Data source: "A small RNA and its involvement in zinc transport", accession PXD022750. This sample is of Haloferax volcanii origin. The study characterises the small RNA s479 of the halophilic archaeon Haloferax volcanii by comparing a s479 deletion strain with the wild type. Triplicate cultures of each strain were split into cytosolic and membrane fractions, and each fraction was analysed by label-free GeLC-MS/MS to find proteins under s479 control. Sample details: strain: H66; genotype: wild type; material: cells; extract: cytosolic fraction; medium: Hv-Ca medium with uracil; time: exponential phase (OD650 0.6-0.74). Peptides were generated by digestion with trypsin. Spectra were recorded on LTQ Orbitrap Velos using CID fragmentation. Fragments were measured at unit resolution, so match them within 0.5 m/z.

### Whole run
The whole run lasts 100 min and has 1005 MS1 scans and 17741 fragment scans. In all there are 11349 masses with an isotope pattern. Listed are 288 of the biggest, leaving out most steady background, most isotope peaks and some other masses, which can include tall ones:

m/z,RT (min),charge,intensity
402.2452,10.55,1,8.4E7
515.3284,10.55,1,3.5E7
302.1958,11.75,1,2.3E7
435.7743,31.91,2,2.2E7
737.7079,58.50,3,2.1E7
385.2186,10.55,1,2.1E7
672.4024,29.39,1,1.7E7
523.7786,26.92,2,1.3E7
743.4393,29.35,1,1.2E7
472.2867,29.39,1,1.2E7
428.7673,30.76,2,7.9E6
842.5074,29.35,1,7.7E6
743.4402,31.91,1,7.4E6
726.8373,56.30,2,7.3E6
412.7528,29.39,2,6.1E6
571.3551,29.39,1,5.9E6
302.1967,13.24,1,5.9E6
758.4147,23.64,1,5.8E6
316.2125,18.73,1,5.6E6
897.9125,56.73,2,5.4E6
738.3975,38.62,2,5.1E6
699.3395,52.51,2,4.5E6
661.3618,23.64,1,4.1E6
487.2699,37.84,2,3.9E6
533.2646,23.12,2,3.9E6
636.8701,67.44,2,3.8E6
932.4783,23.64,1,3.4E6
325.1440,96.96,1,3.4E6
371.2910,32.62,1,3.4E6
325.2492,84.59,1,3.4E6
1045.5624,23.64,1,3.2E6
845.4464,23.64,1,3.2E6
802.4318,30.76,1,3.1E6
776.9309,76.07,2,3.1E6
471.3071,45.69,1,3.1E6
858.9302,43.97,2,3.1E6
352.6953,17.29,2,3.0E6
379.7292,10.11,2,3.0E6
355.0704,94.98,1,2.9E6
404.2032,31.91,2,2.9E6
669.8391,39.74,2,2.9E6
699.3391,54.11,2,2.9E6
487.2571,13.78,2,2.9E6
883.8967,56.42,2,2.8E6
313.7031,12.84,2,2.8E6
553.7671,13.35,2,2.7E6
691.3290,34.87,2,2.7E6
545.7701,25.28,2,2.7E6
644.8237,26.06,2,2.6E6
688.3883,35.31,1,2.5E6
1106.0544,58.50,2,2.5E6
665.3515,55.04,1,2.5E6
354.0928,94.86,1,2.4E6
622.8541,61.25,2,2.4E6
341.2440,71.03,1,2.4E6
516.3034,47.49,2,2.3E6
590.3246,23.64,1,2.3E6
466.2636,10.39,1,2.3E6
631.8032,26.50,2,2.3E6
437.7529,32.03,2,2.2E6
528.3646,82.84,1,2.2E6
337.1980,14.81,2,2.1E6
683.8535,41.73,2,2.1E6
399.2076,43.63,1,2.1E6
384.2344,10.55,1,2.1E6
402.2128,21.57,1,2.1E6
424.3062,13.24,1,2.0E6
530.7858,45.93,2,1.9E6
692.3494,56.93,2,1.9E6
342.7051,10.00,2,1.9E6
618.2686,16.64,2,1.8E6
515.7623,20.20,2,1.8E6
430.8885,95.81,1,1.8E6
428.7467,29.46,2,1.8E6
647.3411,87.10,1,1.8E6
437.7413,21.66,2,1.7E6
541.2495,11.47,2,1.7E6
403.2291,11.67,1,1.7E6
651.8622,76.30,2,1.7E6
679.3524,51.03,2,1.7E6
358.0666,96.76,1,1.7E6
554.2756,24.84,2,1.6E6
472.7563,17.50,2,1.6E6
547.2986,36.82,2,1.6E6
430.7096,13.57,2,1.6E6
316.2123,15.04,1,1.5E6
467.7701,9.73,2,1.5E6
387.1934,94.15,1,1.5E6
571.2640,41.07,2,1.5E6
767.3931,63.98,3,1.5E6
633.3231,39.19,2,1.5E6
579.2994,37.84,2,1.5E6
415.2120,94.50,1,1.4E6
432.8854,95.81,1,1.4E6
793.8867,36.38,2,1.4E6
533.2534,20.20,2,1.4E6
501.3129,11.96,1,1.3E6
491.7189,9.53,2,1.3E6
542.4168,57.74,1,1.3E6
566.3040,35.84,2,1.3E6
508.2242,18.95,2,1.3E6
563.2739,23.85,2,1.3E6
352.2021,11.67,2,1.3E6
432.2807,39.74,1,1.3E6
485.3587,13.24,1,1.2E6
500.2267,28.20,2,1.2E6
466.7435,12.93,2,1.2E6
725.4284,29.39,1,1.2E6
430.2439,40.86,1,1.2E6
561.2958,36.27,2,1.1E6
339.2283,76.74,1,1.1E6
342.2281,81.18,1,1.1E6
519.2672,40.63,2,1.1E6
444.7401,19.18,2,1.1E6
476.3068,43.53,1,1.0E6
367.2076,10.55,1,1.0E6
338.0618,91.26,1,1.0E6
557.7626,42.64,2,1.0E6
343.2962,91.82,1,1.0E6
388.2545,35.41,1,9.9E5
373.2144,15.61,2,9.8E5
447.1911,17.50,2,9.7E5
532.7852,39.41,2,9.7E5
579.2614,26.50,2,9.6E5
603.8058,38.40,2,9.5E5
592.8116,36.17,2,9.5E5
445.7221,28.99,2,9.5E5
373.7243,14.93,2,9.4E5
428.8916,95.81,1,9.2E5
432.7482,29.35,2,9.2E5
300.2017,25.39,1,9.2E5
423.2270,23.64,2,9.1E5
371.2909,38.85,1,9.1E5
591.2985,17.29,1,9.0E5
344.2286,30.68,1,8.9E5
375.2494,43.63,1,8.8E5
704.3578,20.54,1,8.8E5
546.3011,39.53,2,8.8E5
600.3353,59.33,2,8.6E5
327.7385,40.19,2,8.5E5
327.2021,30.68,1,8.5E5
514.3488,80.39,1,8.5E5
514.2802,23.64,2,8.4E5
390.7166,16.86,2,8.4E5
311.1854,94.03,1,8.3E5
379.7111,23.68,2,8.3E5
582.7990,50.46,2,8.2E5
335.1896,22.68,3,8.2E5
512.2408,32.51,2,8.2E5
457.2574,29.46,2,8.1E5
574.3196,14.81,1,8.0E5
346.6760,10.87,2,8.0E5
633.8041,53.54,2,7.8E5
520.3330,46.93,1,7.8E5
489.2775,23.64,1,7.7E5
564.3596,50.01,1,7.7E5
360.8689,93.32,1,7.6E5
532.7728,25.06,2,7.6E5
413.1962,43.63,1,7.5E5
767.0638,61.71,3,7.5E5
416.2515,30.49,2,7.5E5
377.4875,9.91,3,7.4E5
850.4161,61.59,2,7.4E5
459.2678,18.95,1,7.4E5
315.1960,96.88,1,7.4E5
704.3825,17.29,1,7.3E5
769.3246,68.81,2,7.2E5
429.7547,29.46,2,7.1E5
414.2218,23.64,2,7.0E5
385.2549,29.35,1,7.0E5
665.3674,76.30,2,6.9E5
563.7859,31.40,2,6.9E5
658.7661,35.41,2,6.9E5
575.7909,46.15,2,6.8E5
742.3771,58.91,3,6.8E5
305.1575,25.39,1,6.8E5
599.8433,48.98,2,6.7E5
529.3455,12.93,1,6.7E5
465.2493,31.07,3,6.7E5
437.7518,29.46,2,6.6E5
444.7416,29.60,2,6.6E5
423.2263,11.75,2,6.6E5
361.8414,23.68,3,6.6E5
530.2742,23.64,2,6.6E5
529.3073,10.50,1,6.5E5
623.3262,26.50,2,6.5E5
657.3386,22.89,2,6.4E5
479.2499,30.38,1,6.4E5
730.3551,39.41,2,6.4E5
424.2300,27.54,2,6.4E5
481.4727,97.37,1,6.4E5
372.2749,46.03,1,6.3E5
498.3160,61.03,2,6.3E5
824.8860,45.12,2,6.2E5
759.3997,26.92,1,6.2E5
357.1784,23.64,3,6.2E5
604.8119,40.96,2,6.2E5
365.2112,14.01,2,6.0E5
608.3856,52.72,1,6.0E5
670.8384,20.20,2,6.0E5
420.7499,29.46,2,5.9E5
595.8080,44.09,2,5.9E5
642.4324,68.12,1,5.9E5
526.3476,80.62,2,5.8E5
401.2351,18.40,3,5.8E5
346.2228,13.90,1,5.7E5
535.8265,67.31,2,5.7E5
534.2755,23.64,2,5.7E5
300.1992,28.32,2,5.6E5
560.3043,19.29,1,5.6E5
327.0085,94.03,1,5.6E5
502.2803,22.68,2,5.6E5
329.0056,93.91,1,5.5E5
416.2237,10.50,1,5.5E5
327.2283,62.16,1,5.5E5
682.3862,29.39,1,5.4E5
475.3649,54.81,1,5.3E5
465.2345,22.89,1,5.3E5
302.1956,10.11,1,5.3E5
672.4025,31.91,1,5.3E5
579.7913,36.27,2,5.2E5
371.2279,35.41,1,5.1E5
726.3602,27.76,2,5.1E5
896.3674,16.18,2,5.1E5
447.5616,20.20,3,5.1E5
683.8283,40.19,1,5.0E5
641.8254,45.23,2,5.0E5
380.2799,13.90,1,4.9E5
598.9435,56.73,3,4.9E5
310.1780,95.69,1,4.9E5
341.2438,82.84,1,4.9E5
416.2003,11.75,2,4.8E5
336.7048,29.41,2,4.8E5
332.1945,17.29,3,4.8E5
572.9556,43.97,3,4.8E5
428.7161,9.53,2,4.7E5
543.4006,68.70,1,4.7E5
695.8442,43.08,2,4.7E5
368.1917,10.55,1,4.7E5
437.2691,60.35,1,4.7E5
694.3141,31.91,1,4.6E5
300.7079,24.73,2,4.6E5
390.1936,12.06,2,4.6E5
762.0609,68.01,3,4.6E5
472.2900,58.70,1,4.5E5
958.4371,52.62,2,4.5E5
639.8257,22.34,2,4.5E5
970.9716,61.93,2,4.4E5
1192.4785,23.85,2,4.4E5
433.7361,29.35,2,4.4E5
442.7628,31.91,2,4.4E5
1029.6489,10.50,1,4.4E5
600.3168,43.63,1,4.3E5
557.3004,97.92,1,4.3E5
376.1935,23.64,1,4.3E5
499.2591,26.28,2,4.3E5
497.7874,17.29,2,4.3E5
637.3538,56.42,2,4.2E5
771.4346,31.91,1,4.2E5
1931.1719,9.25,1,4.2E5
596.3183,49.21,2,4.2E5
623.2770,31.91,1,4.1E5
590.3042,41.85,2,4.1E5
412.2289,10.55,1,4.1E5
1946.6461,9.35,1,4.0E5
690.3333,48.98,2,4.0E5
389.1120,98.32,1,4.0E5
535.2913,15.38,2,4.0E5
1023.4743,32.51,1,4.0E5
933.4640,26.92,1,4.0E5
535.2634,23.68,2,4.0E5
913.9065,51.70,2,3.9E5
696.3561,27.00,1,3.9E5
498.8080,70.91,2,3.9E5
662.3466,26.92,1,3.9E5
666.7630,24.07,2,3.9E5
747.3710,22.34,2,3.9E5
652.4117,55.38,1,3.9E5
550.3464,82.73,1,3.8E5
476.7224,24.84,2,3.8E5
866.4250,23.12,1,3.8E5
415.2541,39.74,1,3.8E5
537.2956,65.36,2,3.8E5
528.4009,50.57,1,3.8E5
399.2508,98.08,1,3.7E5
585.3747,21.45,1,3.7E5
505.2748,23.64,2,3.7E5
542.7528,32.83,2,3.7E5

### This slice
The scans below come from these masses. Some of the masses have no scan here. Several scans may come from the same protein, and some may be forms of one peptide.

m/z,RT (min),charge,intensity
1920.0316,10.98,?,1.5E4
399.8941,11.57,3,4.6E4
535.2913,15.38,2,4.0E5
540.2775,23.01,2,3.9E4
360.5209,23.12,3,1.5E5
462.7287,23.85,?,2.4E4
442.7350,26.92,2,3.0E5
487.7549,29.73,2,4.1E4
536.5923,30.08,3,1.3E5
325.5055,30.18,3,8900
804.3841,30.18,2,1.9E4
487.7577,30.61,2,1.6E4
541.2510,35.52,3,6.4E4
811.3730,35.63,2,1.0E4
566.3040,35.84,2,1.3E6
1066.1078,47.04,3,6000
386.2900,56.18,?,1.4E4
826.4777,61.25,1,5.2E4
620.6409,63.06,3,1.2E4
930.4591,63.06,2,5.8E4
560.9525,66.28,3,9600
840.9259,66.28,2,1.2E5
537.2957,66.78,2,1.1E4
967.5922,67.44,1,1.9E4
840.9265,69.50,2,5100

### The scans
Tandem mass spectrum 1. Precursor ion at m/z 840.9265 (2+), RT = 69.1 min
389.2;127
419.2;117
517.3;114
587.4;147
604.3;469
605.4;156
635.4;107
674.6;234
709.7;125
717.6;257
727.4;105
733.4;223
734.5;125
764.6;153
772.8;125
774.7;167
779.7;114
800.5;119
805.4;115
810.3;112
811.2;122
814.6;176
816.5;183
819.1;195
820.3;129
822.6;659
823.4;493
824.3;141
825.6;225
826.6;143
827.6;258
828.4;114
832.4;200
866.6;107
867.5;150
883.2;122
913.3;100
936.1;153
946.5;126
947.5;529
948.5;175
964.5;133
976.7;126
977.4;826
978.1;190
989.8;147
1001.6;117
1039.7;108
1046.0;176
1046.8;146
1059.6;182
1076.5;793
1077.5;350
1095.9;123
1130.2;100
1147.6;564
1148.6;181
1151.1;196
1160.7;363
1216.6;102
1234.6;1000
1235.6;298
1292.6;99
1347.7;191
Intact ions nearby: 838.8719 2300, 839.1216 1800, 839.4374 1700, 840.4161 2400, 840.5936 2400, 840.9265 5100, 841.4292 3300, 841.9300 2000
Shortlist:
1) YGILSAEDDISQTLR (99%)
Annotation:
mz,ion
389.2,y3
517.3,y4
604.3,y5
717.6,y6
832.4,y7
947.5,y8
1076.5,y9
1147.6,y10
1234.6,y11
1347.7,y12
674.6,y12++
964.5,b9
1292.6,b12
1216.6,y11-H2O
946.5,b9-H2O
419.2,a4
587.4,b6-H2O or y5-NH3
1059.6,b10-H2O or y9-NH3
948.5,y8 isotope
1148.6,y10 isotope
1235.6,y11 isotope

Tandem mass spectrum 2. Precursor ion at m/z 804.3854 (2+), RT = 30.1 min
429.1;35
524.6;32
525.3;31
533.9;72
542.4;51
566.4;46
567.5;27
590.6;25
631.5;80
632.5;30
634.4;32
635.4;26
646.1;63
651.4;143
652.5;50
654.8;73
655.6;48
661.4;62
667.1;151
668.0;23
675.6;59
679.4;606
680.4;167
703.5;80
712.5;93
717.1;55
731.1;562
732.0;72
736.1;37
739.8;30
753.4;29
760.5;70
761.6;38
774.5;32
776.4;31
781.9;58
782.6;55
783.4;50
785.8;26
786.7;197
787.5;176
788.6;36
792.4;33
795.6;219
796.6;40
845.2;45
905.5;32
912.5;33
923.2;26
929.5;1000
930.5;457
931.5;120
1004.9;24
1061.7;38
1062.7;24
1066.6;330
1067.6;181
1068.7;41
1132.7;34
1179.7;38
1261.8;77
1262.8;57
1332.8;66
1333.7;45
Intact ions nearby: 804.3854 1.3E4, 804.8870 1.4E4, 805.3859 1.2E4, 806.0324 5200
Shortlist:
1) LADELHPERAEAQE (99%)
Annotation:
mz,ion
929.5,y8
1066.6,y9
533.9,y9++
1179.7,y10
712.5,y12++
542.4,b5
679.4,b6
776.4,b7
905.5,b8
1061.7,b9
1132.7,b10
1261.8,b11
631.5,b11++
1332.8,b12
667.1,b12++
731.1,b13++
912.5,y8-NH3
661.4,b6-H2O
651.4,a6
795.6,parent-H2O++
680.4,b6 isotope
930.5,y8 isotope
1062.7,b9 isotope
1067.6,y9 isotope
1262.8,b11 isotope
1333.7,b12 isotope

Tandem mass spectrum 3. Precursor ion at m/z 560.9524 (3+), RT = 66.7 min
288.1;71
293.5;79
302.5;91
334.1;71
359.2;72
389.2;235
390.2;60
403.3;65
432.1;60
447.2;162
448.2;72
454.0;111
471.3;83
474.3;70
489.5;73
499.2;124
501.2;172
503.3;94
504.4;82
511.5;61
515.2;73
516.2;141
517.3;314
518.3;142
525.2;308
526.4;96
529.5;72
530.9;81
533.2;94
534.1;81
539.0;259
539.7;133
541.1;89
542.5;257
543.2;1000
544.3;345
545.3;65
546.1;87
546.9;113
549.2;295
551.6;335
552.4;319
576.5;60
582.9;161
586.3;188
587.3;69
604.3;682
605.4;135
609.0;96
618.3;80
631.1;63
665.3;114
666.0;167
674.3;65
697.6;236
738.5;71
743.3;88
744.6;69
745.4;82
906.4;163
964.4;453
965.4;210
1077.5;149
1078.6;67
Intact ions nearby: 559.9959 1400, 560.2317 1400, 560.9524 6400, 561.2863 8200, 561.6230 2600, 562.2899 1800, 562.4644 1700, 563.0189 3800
The same neutral mass as scan 1, in a different charge state, but 2 min earlier. Recurring here: that scan's b9, y3, y4, y5 and y12++.
Shortlist:
1) YGILSAEDDISQTLR (99%)
Annotation:
mz,ion
288.1,y2
389.2,y3
517.3,y4
604.3,y5
674.3,y12++
334.1,b3
447.2,b4
964.4,b9
1077.5,b10
539.7,b10++
582.9,b11++
697.6,b13++
499.2,y4-H2O
586.3,y5-H2O
609.0,y11-H2O++
516.2,b5-H2O
390.2,y3 isotope
518.3,y4 isotope
965.4,b9 isotope
1078.6,b10 isotope

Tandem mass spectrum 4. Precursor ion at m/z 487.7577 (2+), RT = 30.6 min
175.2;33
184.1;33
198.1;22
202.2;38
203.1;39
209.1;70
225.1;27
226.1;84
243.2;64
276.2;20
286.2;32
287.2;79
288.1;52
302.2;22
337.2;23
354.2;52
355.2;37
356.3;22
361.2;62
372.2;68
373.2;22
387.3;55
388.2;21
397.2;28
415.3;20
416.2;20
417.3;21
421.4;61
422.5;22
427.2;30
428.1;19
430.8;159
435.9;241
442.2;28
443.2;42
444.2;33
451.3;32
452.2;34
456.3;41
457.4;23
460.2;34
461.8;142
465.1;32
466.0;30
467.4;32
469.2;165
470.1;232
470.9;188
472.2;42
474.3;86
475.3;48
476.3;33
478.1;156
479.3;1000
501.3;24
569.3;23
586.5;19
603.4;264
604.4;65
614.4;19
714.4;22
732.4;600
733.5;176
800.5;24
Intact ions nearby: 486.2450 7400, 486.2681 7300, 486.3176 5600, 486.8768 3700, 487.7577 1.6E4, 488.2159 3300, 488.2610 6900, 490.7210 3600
Shortlist:
1) NKEELWR (99%)
Annotation:
mz,ion
175.2,y1
361.2,y2
474.3,y3
603.4,y4
732.4,y5
430.8,y6++
243.2,b2
372.2,b3
501.3,b4
614.4,b5
800.5,b6
456.3,y3-H2O
714.4,y5-H2O
225.1,b2-H2O
226.1,b2-NH3
354.2,b3-H2O
373.2,b3 isotope
604.4,y4 isotope
733.5,y5 isotope

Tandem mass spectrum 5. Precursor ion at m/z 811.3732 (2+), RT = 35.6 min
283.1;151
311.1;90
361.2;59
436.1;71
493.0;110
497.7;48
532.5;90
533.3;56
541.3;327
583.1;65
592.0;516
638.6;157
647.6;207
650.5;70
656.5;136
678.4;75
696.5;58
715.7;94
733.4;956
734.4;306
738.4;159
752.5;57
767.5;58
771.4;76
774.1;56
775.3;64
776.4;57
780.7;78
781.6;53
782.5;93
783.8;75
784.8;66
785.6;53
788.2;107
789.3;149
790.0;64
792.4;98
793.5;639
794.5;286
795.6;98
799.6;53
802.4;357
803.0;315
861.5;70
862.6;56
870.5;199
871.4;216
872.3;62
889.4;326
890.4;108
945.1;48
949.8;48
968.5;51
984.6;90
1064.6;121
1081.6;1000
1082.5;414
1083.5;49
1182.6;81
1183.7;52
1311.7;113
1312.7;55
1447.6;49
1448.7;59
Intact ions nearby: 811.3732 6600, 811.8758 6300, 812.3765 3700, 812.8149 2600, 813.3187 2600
Shortlist:
1) FYETPNHPFQGER (99%)
Annotation:
mz,ion
361.2,y3
733.4,y6
870.5,y7
984.6,y8
493.0,y8++
1081.6,y9
1182.6,y10
592.0,y10++
1311.7,y11
656.5,y11++
541.3,b4
752.5,b6
889.4,b7
1447.6,b12
1064.6,y9-NH3
532.5,y9-H2O++
647.6,y11-H2O++
871.4,b7-H2O
968.5,b8-H2O
283.1,a2
861.5,a7
802.4,parent-H2O++
734.4,y6 isotope
872.3,b7-H2O isotope
890.4,b7 isotope
1082.5,y9 isotope
1183.7,y10 isotope
1312.7,y11 isotope

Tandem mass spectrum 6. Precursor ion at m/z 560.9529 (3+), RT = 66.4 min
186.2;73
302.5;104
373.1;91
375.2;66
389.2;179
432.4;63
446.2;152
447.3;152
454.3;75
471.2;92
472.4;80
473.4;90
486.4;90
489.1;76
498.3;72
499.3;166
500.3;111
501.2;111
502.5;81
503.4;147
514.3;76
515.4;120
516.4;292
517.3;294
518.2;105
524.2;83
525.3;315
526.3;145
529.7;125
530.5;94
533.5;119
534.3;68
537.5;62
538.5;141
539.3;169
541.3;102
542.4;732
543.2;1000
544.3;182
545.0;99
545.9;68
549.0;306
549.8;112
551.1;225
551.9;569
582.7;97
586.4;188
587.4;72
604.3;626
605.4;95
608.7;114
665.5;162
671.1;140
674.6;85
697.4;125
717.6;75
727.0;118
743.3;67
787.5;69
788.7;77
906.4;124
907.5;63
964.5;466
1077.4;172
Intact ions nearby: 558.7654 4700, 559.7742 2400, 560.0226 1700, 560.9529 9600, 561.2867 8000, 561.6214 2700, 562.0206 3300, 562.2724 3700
The same precursor as scan 3 and at about the same time. Shared peaks include that scan's b9, b10, b11++, b13++, y3, y4, y5 and y12++.
Shortlist:
1) YGILSAEDDISQTLR (99%)
Annotation:
mz,ion
389.2,y3
517.3,y4
604.3,y5
717.6,y6
674.6,y12++
447.3,b4
534.3,b5
964.5,b9
1077.4,b10
582.7,b11++
697.4,b13++
499.3,y4-H2O
586.4,y5-H2O
516.4,b5-H2O
518.2,y4 isotope
587.4,y5-H2O isotope

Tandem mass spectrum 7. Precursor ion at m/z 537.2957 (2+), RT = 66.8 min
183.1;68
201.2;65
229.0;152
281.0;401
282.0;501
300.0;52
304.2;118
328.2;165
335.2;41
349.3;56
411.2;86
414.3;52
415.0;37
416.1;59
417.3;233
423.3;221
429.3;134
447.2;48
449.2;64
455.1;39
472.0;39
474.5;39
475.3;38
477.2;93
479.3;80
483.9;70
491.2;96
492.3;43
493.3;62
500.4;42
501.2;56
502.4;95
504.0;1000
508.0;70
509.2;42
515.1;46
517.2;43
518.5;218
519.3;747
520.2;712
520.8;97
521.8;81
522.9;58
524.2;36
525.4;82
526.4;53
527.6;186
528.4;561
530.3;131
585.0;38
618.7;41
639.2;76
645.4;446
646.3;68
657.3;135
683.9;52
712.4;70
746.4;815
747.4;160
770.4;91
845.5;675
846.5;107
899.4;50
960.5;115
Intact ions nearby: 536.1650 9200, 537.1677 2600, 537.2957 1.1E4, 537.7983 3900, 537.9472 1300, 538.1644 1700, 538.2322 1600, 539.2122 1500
Shortlist:
1) LDVTDILER (99%)
Annotation:
mz,ion
304.2,y2
417.3,y3
530.3,y4
645.4,y5
746.4,y6
845.5,y7
423.3,y7++
960.5,y8
229.0,b2
328.2,b3
429.3,b4
657.3,b6
770.4,b7
899.4,b8
411.2,b4-H2O
201.2,a2
528.4,parent-H2O++
646.3,y5 isotope
747.4,y6 isotope
846.5,y7 isotope

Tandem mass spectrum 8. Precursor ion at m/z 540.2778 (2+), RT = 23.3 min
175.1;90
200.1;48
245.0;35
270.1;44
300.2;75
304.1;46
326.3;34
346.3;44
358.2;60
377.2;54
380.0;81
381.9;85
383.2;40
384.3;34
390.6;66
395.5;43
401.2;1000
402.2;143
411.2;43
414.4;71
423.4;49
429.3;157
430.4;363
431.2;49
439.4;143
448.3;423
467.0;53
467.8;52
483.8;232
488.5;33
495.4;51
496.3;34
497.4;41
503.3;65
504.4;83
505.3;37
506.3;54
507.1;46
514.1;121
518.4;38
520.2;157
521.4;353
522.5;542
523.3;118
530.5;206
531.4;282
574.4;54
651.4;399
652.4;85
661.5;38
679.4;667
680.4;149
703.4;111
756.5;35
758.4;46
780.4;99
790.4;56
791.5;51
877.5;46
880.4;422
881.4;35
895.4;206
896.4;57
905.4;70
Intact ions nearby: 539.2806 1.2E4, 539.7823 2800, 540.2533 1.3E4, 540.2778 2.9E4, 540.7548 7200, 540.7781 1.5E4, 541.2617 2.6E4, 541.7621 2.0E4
Against scan 2, this peptide measures about 528.22 Da lighter. Recurring here: that scan's b6 and b8. Moved by the same mass, divided by the ion's charge: scan 2's y8 to 401.2 (y3 here), y10 to 651.4 (y5 here), y12++ to 448.3 (y7++ here).
Shortlist:
1) LADELHPER (99%)
Annotation:
mz,ion
175.1,y1
304.1,y2
401.2,y3
651.4,y5
326.3,y5++
780.4,y6
895.4,y7
448.3,y7++
483.8,y8++
300.2,b3
429.3,b4
679.4,b6
905.4,b8
383.2,y3-H2O
520.2,y4-H2O
381.9,y6-H2O++
439.4,y7-H2O++
411.2,b4-H2O
758.4,b7-H2O
531.4,parent-H2O++
402.2,y3 isotope
652.4,y5 isotope
680.4,b6 isotope
896.4,y7 isotope

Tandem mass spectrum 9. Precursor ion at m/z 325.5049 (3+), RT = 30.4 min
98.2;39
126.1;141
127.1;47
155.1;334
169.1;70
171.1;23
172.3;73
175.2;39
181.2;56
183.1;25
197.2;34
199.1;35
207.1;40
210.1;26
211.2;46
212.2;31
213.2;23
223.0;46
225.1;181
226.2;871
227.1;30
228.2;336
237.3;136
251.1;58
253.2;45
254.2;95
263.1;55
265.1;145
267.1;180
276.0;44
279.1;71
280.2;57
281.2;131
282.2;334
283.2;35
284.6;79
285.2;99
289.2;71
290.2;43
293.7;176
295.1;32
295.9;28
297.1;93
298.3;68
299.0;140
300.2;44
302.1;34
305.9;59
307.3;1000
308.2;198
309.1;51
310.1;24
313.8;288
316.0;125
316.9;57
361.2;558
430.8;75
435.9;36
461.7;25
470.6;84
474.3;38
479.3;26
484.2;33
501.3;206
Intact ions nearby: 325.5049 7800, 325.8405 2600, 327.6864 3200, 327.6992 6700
Same neutral mass as scan 4, in a different charge state and at about the same time. Shared peaks include that scan's b4, y2 and y3.
Shortlist:
1) NKEELWR (85%)
Annotation:
mz,ion
361.2,y2
474.3,y3
501.3,b4
225.1,b2-H2O
226.2,b2-NH3

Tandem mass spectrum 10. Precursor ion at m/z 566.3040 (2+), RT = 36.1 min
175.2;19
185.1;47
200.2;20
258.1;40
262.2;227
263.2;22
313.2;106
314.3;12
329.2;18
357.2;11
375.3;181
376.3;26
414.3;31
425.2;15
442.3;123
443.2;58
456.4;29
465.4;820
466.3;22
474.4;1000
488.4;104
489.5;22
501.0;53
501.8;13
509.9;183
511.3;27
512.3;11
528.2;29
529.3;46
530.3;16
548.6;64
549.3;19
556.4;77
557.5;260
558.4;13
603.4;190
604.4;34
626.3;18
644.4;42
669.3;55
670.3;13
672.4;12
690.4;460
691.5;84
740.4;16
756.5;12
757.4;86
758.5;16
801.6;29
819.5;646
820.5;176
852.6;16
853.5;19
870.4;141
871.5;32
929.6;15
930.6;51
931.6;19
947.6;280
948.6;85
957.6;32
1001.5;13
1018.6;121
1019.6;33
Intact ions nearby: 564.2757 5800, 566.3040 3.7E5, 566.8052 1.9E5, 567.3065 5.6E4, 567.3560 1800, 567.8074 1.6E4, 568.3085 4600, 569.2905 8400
Shortlist:
1) IAQESDLLSR (99%)
Annotation:
mz,ion
175.2,y1
262.2,y2
375.3,y3
488.4,y4
603.4,y5
690.4,y6
819.5,y7
947.6,y8
474.4,y8++
1018.6,y9
509.9,y9++
185.1,b2
313.2,b3
442.3,b4
529.3,b5
644.4,b6
757.4,b7
870.4,b8
957.6,b9
930.6,y8-NH3
465.4,y8-H2O++
511.3,b5-H2O
414.3,a4
557.5,parent-H2O++
376.3,y3 isotope
489.5,y4 isotope
530.3,b5 isotope
604.4,y5 isotope
691.5,y6 isotope
758.5,b7 isotope
820.5,y7 isotope
871.5,b8 isotope
931.6,y8-NH3 isotope
948.6,y8 isotope
1019.6,y9 isotope

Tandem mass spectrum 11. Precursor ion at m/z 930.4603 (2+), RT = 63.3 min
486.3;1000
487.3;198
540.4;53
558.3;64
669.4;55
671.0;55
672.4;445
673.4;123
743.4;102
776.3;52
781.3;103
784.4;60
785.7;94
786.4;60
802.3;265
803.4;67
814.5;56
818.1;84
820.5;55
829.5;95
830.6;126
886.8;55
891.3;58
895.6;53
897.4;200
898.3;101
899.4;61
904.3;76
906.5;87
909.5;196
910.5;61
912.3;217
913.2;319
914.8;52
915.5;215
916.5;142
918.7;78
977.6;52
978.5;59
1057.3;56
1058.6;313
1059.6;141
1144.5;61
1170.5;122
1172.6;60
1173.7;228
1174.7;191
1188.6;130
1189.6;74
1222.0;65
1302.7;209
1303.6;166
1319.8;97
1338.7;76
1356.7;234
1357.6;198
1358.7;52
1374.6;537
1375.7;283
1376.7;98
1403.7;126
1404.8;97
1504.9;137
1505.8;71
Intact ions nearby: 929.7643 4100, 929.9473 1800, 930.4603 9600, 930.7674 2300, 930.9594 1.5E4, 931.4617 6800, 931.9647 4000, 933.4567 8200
Shortlist:
1) LLETTEDMPSAWPIEK (99%)
Annotation:
mz,ion
486.3,y4
672.4,y5
743.4,y6
830.6,y7
1058.6,y9
1173.7,y10
1302.7,y11
1403.7,y12
1504.9,y13
558.3,b5
802.3,b7
1188.6,b11
1374.6,b12
909.5,y8-H2O
540.4,b5-H2O
669.4,b6-H2O
784.4,b7-H2O
915.5,b8-H2O
1170.5,b11-H2O
1356.7,b12-H2O
487.3,y4 isotope
673.4,y5 isotope
803.4,b7 isotope
916.5,b8-H2O isotope
1059.6,y9 isotope
1174.7,y10 isotope
1189.6,b11 isotope
1303.6,y11 isotope
1357.6,b12-H2O isotope
1375.7,b12 isotope
1404.8,y12 isotope
1505.8,y13 isotope

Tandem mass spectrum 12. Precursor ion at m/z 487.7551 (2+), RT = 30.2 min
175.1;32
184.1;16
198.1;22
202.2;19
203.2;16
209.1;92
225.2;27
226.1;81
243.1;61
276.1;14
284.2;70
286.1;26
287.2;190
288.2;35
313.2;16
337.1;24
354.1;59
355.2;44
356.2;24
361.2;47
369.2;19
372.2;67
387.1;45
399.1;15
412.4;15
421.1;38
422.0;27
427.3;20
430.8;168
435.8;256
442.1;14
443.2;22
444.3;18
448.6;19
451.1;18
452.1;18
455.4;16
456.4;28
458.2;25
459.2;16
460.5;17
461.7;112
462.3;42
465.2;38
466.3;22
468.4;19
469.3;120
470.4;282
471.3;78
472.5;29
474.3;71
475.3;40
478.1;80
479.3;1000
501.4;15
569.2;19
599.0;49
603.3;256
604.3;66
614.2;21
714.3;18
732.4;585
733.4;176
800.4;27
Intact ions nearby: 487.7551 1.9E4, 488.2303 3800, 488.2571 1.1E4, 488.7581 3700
Same precursor as scan 4 and at about the same time. Shared peaks include scan 4's b5, b6, y1, y2, y3, y4, y5 and y6++.
Shortlist:
1) NKEELWR (99%)
Annotation:
mz,ion
175.1,y1
361.2,y2
474.3,y3
603.3,y4
732.4,y5
430.8,y6++
243.1,b2
372.2,b3
614.2,b5
800.4,b6
225.2,b2-H2O
226.1,b2-NH3
354.1,b3-H2O
604.3,y4 isotope
733.4,y5 isotope

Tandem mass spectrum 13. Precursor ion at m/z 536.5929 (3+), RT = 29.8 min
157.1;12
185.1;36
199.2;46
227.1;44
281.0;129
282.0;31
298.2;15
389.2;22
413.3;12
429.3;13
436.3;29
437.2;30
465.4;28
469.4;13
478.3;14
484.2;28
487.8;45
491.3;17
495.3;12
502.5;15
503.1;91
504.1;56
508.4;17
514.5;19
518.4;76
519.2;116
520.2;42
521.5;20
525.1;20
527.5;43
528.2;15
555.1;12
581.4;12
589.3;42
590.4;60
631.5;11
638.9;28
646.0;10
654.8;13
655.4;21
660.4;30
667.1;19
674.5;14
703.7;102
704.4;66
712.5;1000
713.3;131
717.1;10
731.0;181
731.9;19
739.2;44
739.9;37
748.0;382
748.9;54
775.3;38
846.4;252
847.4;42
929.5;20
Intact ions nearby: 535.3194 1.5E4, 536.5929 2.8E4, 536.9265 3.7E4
Relative to scan 8, the neutral mass is about 528.22 Da heavier. Shifted by that mass, divided by the ion's charge: scan 8's y5++ to 590.4 (y10++ here), y7++ to 712.5 (y12++ here), y8++ to 748.0 (y13++ here).
Shortlist:
1) LADELHPERAEAQE (99%)
Annotation:
mz,ion
465.4,y8++
590.4,y10++
712.5,y12++
748.0,y13++
185.1,b2
731.0,b13++

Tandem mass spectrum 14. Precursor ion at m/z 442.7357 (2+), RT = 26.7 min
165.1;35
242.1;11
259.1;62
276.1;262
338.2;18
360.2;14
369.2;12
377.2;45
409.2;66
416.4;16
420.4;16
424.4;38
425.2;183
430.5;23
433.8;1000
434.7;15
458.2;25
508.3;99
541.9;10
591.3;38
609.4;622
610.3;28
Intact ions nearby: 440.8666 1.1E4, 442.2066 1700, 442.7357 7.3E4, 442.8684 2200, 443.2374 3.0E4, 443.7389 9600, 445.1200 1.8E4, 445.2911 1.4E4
Shortlist:
1) FQTVAYR (99%)
Annotation:
mz,ion
338.2,y2
409.2,y3
508.3,y4
609.4,y5
276.1,b2
377.2,b3
591.3,y5-H2O
259.1,b2-NH3
458.2,b4-H2O
433.8,parent-H2O++
610.3,y5 isotope

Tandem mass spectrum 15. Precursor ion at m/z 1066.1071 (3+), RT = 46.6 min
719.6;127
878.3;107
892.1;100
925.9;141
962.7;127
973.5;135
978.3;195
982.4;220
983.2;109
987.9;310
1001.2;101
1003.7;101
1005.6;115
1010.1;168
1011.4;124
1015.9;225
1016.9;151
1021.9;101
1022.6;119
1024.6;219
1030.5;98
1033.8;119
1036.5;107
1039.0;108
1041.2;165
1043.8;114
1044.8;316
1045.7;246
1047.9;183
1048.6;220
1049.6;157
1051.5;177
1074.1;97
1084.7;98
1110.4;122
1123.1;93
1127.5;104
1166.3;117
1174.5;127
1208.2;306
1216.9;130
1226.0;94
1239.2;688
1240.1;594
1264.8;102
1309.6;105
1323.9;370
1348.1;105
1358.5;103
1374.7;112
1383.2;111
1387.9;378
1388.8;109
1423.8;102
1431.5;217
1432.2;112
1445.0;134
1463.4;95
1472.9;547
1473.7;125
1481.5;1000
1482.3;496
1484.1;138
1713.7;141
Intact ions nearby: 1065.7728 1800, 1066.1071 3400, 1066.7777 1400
Shortlist:
1) SM(ox)PVAFDLHEKEDEDDQ(deam)DTEEPAESTTN (65%)
Annotation:
mz,ion
1216.9,y21++
1348.1,y23++
1481.5,y26++
1110.4,b19++
1239.2,b21++
1323.9,b23++
1387.9,b24++
1431.5,b25++
1208.2,y21-H2O++

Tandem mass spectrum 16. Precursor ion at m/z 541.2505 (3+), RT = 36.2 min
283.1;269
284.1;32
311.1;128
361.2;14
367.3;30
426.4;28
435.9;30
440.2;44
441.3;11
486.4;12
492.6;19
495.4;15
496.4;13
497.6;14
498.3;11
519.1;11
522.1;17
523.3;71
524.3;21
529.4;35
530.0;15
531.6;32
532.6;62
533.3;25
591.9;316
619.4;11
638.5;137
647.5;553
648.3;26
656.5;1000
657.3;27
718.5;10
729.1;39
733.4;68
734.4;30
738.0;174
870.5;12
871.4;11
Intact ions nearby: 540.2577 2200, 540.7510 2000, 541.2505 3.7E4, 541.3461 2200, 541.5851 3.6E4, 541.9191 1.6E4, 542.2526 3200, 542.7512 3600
The same neutral mass as scan 5, in a different charge state. Recurring here: scan 5's y6, y10++ and y11++.
Shortlist:
1) FYETPNHPFQGER (99%)
Annotation:
mz,ion
733.4,y6
367.3,y6++
435.9,y7++
591.9,y10++
656.5,y11++
738.0,y12++
311.1,b2
440.2,b3
638.5,b5
647.5,y11-H2O++
523.3,b4-H2O
283.1,a2
441.3,b3 isotope
524.3,b4-H2O isotope

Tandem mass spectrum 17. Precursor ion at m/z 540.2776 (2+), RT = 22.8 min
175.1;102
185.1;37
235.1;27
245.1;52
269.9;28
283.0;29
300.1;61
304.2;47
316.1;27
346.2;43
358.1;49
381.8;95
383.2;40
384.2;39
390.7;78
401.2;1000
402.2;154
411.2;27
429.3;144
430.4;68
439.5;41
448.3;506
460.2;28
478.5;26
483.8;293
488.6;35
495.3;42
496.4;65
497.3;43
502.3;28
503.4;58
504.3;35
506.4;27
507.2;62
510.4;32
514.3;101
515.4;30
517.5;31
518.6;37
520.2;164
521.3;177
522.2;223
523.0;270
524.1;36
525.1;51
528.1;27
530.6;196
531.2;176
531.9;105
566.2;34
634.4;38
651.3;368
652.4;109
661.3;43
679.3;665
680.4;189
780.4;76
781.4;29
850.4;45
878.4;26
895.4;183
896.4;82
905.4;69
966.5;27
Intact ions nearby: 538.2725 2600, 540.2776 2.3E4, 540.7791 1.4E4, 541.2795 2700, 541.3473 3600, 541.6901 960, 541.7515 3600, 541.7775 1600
The same precursor as scan 8 and at about the same time. Recurring here: that scan's y1, y2, y3, y5, y6, y7, y7++ and y8++.
Shortlist:
1) LADELHPER (99%)
Annotation:
mz,ion
175.1,y1
304.2,y2
401.2,y3
651.3,y5
780.4,y6
390.7,y6++
895.4,y7
448.3,y7++
966.5,y8
483.8,y8++
185.1,b2
300.1,b3
429.3,b4
679.3,b6
905.4,b8
383.2,y3-H2O
520.2,y4-H2O
521.3,y4-NH3
634.4,y5-NH3
381.8,y6-H2O++
878.4,y7-NH3
411.2,b4-H2O
661.3,b6-H2O
514.3,a5
531.2,parent-H2O++
402.2,y3 isotope
652.4,y5 isotope
680.4,b6 isotope
781.4,y6 isotope
896.4,y7 isotope

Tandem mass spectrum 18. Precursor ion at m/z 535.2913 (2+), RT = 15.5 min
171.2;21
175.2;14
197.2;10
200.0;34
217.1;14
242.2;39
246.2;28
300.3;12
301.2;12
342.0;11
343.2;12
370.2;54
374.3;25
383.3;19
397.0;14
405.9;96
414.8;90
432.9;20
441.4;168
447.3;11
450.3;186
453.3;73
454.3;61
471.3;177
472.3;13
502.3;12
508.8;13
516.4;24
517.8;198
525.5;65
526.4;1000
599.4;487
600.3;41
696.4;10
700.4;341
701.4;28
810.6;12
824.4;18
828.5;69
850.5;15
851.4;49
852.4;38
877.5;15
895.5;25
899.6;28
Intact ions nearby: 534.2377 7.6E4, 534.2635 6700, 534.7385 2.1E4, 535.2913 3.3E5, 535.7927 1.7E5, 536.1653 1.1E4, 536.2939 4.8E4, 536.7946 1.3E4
Shortlist:
1) GLAQTPQQAR (99%)
Annotation:
mz,ion
246.2,y2
374.3,y3
502.3,y4
599.4,y5
700.4,y6
828.5,y7
414.8,y7++
899.6,y8
450.3,y8++
171.2,b2
242.2,b3
370.2,b4
471.3,b5
824.4,b8
895.5,b9
405.9,y7-H2O++
441.4,y8-H2O++
453.3,b5-H2O
526.4,parent-H2O++
472.3,b5 isotope
600.3,y5 isotope
701.4,y6 isotope

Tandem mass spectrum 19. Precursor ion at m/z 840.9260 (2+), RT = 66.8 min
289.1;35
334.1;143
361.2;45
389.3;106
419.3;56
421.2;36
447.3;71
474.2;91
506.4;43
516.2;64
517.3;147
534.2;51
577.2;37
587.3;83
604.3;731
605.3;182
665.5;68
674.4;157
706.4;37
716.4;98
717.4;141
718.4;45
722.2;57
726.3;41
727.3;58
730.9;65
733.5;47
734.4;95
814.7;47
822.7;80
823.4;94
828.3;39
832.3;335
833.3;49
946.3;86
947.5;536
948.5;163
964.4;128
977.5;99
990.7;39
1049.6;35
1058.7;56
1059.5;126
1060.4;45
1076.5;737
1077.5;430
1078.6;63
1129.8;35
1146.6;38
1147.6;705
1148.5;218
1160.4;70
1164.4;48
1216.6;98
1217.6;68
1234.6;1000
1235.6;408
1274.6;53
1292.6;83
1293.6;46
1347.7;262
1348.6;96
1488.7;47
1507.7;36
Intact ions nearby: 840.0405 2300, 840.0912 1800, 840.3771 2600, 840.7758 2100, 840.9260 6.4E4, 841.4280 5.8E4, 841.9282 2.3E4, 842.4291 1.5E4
The same neutral mass as scan 6, in a different charge state and at about the same time. Recurring here: that scan's b4, b5, b9, y3, y4, y5, y6 and y12++.
Shortlist:
1) YGILSAEDDISQTLR (99%)
Annotation:
mz,ion
389.3,y3
517.3,y4
604.3,y5
717.4,y6
947.5,y8
474.2,y8++
1076.5,y9
1147.6,y10
1234.6,y11
1347.7,y12
674.4,y12++
730.9,y13++
334.1,b3
447.3,b4
534.2,b5
605.3,b6
734.4,b7
964.4,b9
1292.6,b12
1216.6,y11-H2O
516.2,b5-H2O
716.4,b7-H2O
946.3,b9-H2O
1146.6,b11-H2O
1274.6,b12-H2O
1488.7,b14-H2O
419.3,a4
506.4,a5
577.2,a6
706.4,a7
1049.6,a10
587.3,b6-H2O or y5-NH3
1059.5,b10-H2O or y9-NH3
832.3,parent-H2O++
718.4,y6 isotope
948.5,y8 isotope
1148.5,y10 isotope
1235.6,y11 isotope
1293.6,b12 isotope
1348.6,y12 isotope

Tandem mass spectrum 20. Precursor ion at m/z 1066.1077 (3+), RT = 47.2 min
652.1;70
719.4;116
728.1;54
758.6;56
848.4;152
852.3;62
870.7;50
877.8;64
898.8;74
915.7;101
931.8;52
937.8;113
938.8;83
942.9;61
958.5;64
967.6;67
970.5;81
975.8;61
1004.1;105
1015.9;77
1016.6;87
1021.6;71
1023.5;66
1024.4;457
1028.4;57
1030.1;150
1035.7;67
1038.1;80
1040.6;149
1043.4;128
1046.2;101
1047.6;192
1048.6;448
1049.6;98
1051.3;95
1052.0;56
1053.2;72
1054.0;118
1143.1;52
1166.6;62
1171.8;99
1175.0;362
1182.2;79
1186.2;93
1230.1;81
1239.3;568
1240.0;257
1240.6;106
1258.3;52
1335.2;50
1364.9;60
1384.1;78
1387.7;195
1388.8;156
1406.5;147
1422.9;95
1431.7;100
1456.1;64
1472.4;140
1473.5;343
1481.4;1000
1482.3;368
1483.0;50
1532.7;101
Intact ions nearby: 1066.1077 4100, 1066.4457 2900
Shortlist:
1) SM(ox)PVAFDLHEKEDEDDQ(deam)DTEEPAESTTN (40%)
2) SM(ox)PVAFDLHEKEDEDDQDTEEPAESTTN via the M+1 peak (25%)
The extra dalton could be deamidation or an isotope peak.
Annotation for the first candidate:
mz,ion
719.4,y7
848.4,y8
1481.4,y26++
937.8,b16++
1175.0,b20++
1239.3,b21++
1431.7,b25++
1532.7,b27++

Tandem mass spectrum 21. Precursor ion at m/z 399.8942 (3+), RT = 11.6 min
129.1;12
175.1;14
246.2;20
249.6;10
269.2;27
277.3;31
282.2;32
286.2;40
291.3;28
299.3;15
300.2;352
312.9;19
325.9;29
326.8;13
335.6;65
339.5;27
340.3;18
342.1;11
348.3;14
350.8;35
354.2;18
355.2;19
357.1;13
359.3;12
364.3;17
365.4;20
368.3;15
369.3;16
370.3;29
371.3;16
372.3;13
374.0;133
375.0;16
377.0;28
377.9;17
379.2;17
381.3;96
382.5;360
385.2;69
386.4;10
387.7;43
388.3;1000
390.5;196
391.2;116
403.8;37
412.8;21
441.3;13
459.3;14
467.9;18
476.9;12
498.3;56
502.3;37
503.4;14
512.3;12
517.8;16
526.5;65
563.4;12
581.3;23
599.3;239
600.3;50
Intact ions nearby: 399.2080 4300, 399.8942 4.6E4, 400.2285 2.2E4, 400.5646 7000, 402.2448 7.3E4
Relative to scan 18, the neutral mass is about 128.09 Da heavier. Recurring here: scan 18's y3 and y4. Shifted by that mass: that scan's b3 to 370.3 (b4 here), b4 to 498.3 (b5 here).
Shortlist:
1) KGLAQTPQQAR (99%)
Annotation:
mz,ion
374.0,y3
502.3,y4
350.8,y6++
370.3,b4
498.3,b5
412.8,b8++
282.2,b3-NH3
300.2,y5++ or b6++
599.3,y5 or b6
375.0,y3 isotope
503.4,y4 isotope

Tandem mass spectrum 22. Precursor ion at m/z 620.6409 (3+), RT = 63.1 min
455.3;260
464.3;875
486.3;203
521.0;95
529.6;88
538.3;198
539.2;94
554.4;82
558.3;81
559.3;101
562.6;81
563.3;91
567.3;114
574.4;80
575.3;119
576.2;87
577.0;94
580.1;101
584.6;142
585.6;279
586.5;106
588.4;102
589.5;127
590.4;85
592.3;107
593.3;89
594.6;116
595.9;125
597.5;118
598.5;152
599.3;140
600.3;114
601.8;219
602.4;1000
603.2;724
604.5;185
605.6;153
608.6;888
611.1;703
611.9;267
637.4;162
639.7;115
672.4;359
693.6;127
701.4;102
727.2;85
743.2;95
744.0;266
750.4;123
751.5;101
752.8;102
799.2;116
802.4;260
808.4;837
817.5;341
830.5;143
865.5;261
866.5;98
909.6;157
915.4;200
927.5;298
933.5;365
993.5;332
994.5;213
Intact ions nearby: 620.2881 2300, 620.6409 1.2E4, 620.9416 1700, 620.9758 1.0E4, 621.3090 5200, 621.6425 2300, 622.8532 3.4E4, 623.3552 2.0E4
Same neutral mass as scan 11, at another charge and at about the same time. Recurring here: scan 11's b5, b7, y4, y5 and y7.
Shortlist:
1) LLETTEDMPSAWPIEK (99%)
Annotation:
mz,ion
486.3,y4
672.4,y5
830.5,y7
927.5,y8
464.3,y8++
752.8,y13++
817.5,y14++
558.3,b5
802.4,b7
933.5,b8
559.3,b10++

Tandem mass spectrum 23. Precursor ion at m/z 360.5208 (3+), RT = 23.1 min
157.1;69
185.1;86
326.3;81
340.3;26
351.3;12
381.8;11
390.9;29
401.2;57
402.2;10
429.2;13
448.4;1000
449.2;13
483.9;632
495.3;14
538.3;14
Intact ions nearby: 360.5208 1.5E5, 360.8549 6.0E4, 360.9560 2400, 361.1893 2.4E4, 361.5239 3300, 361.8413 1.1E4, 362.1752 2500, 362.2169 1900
The same neutral mass as scan 17, at another charge and at about the same time. The peaks in common include scan 17's b2, b4, y3, y6++, y7++ and y8++.
Shortlist:
1) LADELHPER (99%)
Annotation:
mz,ion
401.2,y3
538.3,y4
326.3,y5++
390.9,y6++
448.4,y7++
483.9,y8++
185.1,b2
429.2,b4
340.3,b6++
402.2,y3 isotope

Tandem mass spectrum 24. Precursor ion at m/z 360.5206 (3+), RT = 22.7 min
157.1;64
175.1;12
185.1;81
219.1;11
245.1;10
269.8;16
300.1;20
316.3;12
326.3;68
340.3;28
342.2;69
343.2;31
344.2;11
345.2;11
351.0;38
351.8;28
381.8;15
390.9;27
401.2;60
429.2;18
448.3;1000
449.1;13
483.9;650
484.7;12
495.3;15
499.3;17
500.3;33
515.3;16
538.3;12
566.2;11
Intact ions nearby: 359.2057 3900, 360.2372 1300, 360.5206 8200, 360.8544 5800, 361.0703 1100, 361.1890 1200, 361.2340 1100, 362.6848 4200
Same precursor as scan 23 and at about the same time. The peaks in common include scan 23's b2, b6++, y3, y5++, y6++, y7++ and y8++.
Shortlist:
1) LADELHPER (99%)
Annotation:
mz,ion
401.2,y3
326.3,y5++
390.9,y6++
448.3,y7++
483.9,y8++
185.1,b2
300.1,b3
340.3,b6++

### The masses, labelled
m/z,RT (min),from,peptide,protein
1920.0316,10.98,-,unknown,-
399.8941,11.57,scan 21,KGLAQTPQQAR,rps4
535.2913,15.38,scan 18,GLAQTPQQAR,rps4
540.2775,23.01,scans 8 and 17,LADELHPER,rps4
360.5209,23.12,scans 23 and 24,LADELHPER,rps4
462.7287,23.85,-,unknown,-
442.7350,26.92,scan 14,FQTVAYR,rps4
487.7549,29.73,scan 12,NKEELWR,rps4
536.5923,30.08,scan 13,LADELHPERAEAQE,rps4
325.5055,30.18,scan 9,NKEELWR,rps4
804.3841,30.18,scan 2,LADELHPERAEAQE,rps4
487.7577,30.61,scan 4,NKEELWR,rps4
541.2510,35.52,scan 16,FYETPNHPFQGER,rps4
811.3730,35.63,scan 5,FYETPNHPFQGER,rps4
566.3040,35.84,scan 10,IAQESDLLSR,rps4
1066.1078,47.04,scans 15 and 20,SM(ox)PVAFDLHEKEDEDDQ(deam)DTEEPAESTTN (uncertain),"cas8b, if the peptide is right"
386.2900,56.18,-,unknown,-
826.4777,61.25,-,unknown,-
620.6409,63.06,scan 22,LLETTEDMPSAWPIEK,cas8b
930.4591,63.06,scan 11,LLETTEDMPSAWPIEK,cas8b
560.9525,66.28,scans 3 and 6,YGILSAEDDISQTLR,rps4
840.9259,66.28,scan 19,YGILSAEDDISQTLR,rps4
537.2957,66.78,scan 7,LDVTDILER,rps4
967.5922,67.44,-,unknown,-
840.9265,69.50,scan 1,YGILSAEDDISQTLR,rps4

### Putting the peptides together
- Scans 1, 2, 3, 4, 5, 6, 7, 8, 9, 10, 12, 13, 14, 16, 17, 18, 19, 21, 23 and 24: 10 peptides of Small ribosomal subunit protein uS4 (rps4, A0A558G966). These scans cover residues 9-31, 36-42, 82-105, 107-124 and 162-175 of its 175 residues.